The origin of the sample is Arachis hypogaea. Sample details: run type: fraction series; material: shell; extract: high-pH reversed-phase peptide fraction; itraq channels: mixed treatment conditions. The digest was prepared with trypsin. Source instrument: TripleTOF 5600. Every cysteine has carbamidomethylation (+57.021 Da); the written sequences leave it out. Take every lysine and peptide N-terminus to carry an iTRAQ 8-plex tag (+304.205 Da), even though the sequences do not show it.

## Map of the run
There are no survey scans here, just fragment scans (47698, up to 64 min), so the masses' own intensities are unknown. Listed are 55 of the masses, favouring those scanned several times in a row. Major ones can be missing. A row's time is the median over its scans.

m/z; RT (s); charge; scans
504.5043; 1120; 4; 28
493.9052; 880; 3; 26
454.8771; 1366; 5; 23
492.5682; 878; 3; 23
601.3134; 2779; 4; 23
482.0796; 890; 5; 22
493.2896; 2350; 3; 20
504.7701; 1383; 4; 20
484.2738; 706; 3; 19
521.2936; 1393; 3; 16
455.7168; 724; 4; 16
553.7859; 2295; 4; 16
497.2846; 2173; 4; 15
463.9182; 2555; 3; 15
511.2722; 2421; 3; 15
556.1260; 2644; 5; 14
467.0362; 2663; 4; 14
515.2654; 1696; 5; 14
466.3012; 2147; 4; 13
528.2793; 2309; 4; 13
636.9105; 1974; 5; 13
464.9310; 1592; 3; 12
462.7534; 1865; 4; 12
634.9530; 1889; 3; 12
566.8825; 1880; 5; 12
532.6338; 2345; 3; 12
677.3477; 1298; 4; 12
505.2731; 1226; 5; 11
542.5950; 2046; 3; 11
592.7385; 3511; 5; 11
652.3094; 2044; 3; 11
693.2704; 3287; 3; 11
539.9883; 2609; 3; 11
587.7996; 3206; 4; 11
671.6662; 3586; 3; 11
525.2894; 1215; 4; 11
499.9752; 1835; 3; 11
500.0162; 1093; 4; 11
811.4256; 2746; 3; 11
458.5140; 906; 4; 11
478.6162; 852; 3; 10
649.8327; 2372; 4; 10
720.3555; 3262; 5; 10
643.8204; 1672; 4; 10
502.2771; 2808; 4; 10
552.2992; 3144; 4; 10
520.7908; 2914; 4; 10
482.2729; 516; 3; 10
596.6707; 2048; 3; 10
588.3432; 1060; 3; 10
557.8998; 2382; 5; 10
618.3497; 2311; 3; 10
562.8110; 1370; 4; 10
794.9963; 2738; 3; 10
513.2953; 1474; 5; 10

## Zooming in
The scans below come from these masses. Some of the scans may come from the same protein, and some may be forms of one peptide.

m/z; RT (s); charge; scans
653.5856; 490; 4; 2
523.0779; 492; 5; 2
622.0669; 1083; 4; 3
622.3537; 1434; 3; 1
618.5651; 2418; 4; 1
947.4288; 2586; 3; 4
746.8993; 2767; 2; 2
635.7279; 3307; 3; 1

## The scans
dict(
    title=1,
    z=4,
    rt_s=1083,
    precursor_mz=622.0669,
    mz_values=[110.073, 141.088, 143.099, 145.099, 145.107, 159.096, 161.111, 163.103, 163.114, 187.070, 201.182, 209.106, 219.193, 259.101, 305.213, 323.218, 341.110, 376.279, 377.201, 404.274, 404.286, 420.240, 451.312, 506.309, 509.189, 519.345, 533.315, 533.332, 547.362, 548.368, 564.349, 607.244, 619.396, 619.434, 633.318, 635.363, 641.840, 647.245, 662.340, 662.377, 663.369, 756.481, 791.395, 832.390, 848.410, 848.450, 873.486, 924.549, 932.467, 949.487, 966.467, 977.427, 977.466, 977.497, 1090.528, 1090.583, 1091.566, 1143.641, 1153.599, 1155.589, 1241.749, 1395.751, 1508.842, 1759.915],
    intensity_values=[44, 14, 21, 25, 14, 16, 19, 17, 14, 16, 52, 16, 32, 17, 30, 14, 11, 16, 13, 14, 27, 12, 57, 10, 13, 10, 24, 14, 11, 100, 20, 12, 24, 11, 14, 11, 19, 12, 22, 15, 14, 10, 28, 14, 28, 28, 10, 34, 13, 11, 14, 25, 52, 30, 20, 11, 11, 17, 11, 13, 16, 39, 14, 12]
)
Likeliest peptide: VEEEGELIQDDPAHAPK - 0.99
Source protein: Putative serine/threonine-protein kinase (DS421_19g642540, A0A6B9V5K3)
Assignments: immonium H (110.073) | internal EG (187.070) | internal AH (209.106) | tag ion (305.213) | a1 (376.279) | b1 (404.286) | y1 (451.312) | b2 (533.315) | y2 (548.368) | y3 (619.396) | y9-NH3++ (633.318) | y9++ (641.840) | b3 (662.377) | y4 (756.481) | b4 (791.395) | b5 (848.410) | y6 (924.549) | b6 (977.466) | b7 (1090.583) | y10 (1395.751) | y11 (1508.842)

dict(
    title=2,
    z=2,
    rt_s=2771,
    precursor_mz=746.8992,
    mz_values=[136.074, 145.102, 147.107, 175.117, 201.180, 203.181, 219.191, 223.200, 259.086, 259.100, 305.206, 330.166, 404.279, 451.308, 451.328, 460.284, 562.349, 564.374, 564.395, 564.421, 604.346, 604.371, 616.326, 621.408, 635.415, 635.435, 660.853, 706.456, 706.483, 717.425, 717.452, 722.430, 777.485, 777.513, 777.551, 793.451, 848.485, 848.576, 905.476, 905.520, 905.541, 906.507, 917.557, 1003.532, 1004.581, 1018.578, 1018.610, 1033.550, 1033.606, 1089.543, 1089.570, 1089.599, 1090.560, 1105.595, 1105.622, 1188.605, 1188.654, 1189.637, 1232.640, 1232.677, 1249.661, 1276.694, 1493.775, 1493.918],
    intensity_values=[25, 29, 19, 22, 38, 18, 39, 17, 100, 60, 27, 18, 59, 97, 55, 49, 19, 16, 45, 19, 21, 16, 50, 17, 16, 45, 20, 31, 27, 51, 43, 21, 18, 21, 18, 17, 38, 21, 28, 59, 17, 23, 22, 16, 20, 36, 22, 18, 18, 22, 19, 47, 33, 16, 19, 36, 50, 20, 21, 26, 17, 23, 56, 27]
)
Likeliest peptide: no confident match

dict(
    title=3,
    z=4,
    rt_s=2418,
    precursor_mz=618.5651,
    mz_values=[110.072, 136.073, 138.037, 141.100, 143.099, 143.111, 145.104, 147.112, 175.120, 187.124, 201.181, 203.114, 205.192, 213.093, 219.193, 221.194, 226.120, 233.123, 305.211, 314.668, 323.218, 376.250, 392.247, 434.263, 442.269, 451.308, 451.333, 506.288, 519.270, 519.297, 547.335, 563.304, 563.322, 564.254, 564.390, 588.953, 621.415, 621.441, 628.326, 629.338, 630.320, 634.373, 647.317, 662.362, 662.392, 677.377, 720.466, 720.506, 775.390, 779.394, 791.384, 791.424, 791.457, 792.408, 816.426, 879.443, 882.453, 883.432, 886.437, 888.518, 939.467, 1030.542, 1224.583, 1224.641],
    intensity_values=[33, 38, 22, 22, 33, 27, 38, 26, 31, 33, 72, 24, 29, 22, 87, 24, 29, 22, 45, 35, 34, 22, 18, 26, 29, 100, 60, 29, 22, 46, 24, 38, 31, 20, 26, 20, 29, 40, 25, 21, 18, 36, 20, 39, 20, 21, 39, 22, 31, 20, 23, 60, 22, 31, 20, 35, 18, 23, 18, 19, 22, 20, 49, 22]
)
Likeliest peptide: SGGGVELGSVVPFTTMQSAVSR at M+1 - 0.90
Source protein: Dihydrolipoamide acetyltransferase component of pyruvate dehydrogenase complex (Ahy_B09g099147, A0A444XTX5)
Assignments: y1 (175.120) | tag ion (305.211) | b1 (392.247) | b3 (506.288) | y5 (519.297) | b4 (563.304) | y6-H2O (629.338) | y6-NH3 (630.320) | y12++ (662.362) | b5 (662.392) | y15-NH3++ (775.390) | b6 (791.424) | y8 (879.443) | b9-H2O (1030.542) | y11 (1224.583)

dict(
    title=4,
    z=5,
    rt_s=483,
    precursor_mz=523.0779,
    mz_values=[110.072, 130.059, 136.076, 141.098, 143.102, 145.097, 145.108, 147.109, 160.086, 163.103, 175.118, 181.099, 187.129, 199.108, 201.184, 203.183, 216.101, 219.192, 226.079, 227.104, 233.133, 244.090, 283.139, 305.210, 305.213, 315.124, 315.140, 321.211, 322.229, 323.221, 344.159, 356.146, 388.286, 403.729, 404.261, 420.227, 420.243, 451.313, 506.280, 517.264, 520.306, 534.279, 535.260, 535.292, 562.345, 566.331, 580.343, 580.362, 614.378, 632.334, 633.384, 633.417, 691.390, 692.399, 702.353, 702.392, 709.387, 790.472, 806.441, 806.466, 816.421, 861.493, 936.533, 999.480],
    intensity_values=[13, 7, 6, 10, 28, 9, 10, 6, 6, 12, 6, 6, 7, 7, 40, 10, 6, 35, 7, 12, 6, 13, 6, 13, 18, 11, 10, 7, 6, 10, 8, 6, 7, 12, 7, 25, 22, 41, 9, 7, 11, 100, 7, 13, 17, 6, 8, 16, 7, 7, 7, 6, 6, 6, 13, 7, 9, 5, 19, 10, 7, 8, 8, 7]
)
Likeliest peptide: DNPANEAVEKEPEEK - 0.99
Source protein: Hyaluronan/mRNA-binding protein domain-containing protein (Ahy_B09g095376, A0A444XDN9)
Assignments: internal NPA (283.139) | tag ion (305.213) | internal EPE (356.146) | y4++ (403.729) | b1 (420.243) | y1 (451.313) | a2 (506.280) | b2-NH3 (517.264) | b2 (534.279) | b2 isotope (535.292) | y2-H2O (562.345) | y2 (580.362) | y3-H2O (691.390) | y3-NH3 (692.399) | b4 (702.392) | y3 (709.387) | internal VEKE (790.472) | y4 (806.466) | b5 (816.421) | b7-NH3 (999.480)

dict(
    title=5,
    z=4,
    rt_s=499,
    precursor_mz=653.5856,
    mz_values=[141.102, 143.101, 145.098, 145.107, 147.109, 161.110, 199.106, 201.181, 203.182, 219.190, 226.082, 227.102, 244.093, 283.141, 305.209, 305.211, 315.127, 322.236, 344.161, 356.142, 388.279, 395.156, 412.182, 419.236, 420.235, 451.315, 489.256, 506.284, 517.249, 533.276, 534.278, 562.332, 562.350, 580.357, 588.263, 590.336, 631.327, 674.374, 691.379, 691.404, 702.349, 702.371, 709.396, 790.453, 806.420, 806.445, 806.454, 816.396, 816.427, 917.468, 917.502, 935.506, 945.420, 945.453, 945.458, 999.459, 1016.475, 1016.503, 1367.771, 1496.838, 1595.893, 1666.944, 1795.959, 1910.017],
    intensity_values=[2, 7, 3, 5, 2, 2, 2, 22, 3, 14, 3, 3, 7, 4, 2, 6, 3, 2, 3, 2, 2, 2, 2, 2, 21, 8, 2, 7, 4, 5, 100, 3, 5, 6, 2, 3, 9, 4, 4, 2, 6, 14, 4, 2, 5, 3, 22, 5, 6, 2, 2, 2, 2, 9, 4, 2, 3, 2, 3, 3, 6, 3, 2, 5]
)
The same neutral mass as scan 4, at another charge and at about the same time. Shared peaks include that scan's b1, b2, b5, y1, y2, y3 and y4.
Likeliest peptide: DNPANEAVEKEPEEK - 0.99
Source protein: Hyaluronan/mRNA-binding protein domain-containing protein (Ahy_B09g095376, A0A444XDN9)
Assignments: internal EP-CO (199.106) | internal NE-H2O (226.082) | internal EP (227.102) | internal NE (244.093) | internal NPA (283.141) | tag ion (305.211) | internal ANE (315.127) | internal EPE (356.142) | internal PANE (412.182) | b1 (420.235) | y1 (451.315) | a2 (506.284) | b2-NH3 (517.249) | b2 (534.278) | y2-H2O (562.350) | y2 (580.357) | b3 (631.327) | a4 (674.374) | internal EKE (691.379) | y3-H2O (691.404) | b4 (702.371) | y3 (709.396) | internal VEKE (790.453) | y4 (806.454) | b5 (816.427) | a6 (917.468) | y5-H2O (917.502) | y5 (935.506) | b6 (945.458) | b7-NH3 (999.459) | b7 (1016.503) | y6 (1367.771) | y7 (1496.838) | y8 (1595.893) | y9 (1666.944) | y10 (1795.959) | y11 (1910.017)

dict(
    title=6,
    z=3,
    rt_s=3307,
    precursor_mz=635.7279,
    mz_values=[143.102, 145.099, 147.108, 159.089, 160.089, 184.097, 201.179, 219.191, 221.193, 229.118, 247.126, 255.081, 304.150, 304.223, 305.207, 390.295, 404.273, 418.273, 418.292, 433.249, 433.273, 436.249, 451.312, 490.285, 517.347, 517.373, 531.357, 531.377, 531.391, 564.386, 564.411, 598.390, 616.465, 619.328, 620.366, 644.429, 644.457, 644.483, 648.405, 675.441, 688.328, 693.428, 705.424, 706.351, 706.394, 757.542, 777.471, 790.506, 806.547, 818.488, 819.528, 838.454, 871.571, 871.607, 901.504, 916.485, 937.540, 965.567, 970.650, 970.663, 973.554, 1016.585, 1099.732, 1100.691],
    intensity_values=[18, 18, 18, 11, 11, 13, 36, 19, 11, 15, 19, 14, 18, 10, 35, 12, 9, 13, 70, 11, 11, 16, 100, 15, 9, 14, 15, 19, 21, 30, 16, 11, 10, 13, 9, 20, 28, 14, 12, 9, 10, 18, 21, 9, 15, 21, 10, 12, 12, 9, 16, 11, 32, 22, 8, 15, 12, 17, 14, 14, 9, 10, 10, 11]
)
Likeliest peptide: ILLLNVELELK - 0.99
Source protein: 3-hydroxy-3-methylglutaryl coenzyme A reductase (Ahy_A07g031576, A0A445C4E1)
Assignments: tag ion (305.207) | a1 (390.295) | b1 (418.292) | y1 (451.312) | b2 (531.377) | y2 (564.411) | a3 (616.465) | b3 (644.457) | y3-H2O (675.441) | y3 (693.428) | b4 (757.542) | y4 (806.547) | b5 (871.607) | b6 (970.663) | y6-H2O (1016.585) | b7 (1099.732)

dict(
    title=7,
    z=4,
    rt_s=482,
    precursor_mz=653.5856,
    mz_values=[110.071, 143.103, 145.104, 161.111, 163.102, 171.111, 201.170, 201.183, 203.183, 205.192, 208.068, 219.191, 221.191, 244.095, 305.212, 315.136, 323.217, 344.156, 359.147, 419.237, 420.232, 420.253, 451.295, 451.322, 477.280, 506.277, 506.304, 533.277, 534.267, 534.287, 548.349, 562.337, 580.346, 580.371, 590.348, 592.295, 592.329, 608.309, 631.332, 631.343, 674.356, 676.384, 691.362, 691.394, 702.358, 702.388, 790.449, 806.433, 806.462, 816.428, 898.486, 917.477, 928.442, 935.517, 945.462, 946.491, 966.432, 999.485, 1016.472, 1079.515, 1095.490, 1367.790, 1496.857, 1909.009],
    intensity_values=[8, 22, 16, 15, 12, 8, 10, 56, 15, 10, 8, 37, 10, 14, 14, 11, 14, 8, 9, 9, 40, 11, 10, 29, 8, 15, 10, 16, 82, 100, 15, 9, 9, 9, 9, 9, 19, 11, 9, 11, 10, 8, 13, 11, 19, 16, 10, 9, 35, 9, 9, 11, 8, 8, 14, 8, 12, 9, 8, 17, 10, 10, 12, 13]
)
Same precursor as scan 5 and at about the same time. Recurring here: scan 5's b5, b6, y1, y2, y4, y5, y6 and y7.
Likeliest peptide: DNPANEAVEKEPEEK - 0.99
Source protein: Hyaluronan/mRNA-binding protein domain-containing protein (Ahy_B09g095376, A0A444XDN9)
Assignments: tag ion (305.212) | internal ANE (315.136) | b1 (420.232) | y1 (451.322) | a2 (506.277) | b2 (534.287) | y2-H2O (562.337) | y2 (580.371) | b3 (631.332) | y3-H2O (691.394) | b4 (702.358) | y4 (806.462) | b5 (816.428) | y10++ (898.486) | y5-H2O (917.477) | b6-NH3 (928.442) | y5 (935.517) | b6 (945.462) | y11-H2O++ (946.491) | b7-NH3 (999.485) | b7 (1016.472) | y6 (1367.790) | y7 (1496.857)

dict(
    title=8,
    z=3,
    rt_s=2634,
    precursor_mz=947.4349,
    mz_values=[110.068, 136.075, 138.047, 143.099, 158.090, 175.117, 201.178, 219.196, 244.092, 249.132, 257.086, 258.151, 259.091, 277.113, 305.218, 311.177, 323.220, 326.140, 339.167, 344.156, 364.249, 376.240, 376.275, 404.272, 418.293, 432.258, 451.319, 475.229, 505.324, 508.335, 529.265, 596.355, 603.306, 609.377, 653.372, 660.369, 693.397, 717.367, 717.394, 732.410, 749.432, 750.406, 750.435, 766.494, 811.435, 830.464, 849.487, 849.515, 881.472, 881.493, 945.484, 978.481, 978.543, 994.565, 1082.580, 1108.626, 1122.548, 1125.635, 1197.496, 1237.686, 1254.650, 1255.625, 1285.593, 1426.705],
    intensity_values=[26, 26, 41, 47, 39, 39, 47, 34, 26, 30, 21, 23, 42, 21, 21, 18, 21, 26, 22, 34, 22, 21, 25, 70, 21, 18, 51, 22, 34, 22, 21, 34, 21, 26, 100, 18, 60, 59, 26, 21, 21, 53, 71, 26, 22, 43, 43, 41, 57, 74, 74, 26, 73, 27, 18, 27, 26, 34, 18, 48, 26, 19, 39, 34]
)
Likeliest peptide: no confident match

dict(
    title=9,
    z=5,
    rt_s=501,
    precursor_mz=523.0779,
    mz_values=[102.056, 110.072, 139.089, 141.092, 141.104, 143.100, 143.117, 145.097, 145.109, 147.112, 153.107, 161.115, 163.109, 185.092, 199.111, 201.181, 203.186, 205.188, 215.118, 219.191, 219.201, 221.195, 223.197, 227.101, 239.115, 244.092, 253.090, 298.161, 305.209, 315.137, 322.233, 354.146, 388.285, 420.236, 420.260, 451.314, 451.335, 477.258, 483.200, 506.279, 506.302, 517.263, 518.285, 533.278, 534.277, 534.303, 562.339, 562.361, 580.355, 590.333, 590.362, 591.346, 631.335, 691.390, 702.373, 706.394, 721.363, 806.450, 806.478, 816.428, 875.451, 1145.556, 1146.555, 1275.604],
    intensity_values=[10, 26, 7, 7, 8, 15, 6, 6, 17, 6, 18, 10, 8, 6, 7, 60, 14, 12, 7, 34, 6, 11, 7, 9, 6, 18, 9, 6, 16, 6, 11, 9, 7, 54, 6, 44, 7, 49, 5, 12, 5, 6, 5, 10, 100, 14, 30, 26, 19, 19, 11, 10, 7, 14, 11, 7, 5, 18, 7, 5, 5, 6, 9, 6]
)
The same precursor as scan 4 and at about the same time. Shared peaks include scan 4's b1, b2, y1, y2 and y4.
Likeliest peptide: DNPANEAVEKEPEEK - 0.99
Source protein: Hyaluronan/mRNA-binding protein domain-containing protein (Ahy_B09g095376, A0A444XDN9)
Assignments: immonium E (102.056) | tag ion (305.209) | b1 (420.236) | y1 (451.314) | a2 (506.279) | b2 (534.277) | y2-H2O (562.339) | y2 (580.355) | b3 (631.335) | y3-H2O (691.390) | b4 (702.373) | y4 (806.450)

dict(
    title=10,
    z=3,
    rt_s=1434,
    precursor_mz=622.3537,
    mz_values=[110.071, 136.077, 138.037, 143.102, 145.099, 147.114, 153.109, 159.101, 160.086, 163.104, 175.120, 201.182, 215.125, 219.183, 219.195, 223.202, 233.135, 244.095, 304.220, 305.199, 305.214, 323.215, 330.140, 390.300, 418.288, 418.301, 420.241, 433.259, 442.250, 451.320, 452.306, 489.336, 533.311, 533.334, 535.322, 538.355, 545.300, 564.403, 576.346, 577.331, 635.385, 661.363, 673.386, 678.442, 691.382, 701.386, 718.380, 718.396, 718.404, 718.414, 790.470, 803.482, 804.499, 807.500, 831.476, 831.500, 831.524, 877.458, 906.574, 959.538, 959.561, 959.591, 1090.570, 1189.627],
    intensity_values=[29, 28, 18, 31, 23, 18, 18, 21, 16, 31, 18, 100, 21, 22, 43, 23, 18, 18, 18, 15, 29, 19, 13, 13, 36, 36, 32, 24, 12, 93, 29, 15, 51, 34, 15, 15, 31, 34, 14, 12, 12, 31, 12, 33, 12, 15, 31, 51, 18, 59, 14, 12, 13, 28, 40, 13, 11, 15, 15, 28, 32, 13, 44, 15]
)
Likeliest peptide: LDQGIQVENLK - 0.99
Source protein: Riboflavin biosynthesis protein PYRD, chloroplastic (Ahy_B09g094603, A0A444XBP7)
Assignments: tag ion (305.214) | a1 (390.300) | b1 (418.301) | y1 (451.320) | b2 (533.334) | y2 (564.403) | b3 (661.363) | y3 (678.442) | b4-NH3 (701.386) | b4 (718.404) | y4-NH3 (790.470) | y4 (807.500) | b5 (831.476) | y5 (906.574) | b6 (959.538)

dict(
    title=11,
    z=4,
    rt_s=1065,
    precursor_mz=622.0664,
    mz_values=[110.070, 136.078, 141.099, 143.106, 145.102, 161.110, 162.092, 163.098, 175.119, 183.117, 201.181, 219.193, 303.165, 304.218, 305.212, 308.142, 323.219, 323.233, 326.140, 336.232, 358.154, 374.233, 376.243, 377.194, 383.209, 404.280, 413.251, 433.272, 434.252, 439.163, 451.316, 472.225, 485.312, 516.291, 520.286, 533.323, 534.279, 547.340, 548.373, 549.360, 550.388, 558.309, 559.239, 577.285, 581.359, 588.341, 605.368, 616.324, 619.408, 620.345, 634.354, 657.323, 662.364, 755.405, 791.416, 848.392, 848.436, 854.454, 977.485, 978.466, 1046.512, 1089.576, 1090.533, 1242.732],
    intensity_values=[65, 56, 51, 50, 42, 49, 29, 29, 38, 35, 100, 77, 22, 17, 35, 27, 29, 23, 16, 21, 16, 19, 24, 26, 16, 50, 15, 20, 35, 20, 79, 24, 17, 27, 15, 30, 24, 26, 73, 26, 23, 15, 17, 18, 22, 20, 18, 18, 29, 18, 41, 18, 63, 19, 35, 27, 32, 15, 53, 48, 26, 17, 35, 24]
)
Same precursor as scan 1 and at about the same time. The peaks in common include scan 1's b1, b2, b3, b6, y1, y2 and y3.
Likeliest peptide: VEEEGELIQDDPAHAPK - 0.99
Source protein: Putative serine/threonine-protein kinase (DS421_19g642540, A0A6B9V5K3)
Assignments: immonium H (110.070) | tag ion (305.212) | internal PAHA (377.194) | b1 (404.280) | y1 (451.316) | y7++ (520.286) | b2 (533.323) | y2 (548.373) | y3 (619.408) | a3 (634.354) | b3 (662.364) | b4 (791.416) | b5 (848.436) | b6 (977.485) | b7 (1090.533)

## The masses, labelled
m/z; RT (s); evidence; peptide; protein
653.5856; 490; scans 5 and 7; DNPANEAVEKEPEEK; Hyaluronan/mRNA-binding protein domain-containing protein (A0A444XDN9)
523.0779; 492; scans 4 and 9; DNPANEAVEKEPEEK; Hyaluronan/mRNA-binding protein domain-containing protein (A0A444XDN9)
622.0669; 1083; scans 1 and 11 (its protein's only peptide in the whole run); VEEEGELIQDDPAHAPK; Putative serine/threonine-protein kinase (A0A6B9V5K3) (rests on one peptide)
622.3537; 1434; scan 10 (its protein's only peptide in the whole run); LDQGIQVENLK; Riboflavin biosynthesis protein PYRD, chloroplastic (A0A444XBP7) (rests on one peptide)
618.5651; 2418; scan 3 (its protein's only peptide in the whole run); SGGGVELGSVVPFTTMQSAVSR at M+1; Dihydrolipoamide acetyltransferase component of pyruvate dehydrogenase complex (A0A444XTX5) (rests on one peptide)
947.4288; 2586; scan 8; unknown; -
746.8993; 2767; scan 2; unknown; -
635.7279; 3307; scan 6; ILLLNVELELK; 3-hydroxy-3-methylglutaryl coenzyme A reductase (A0A445C4E1)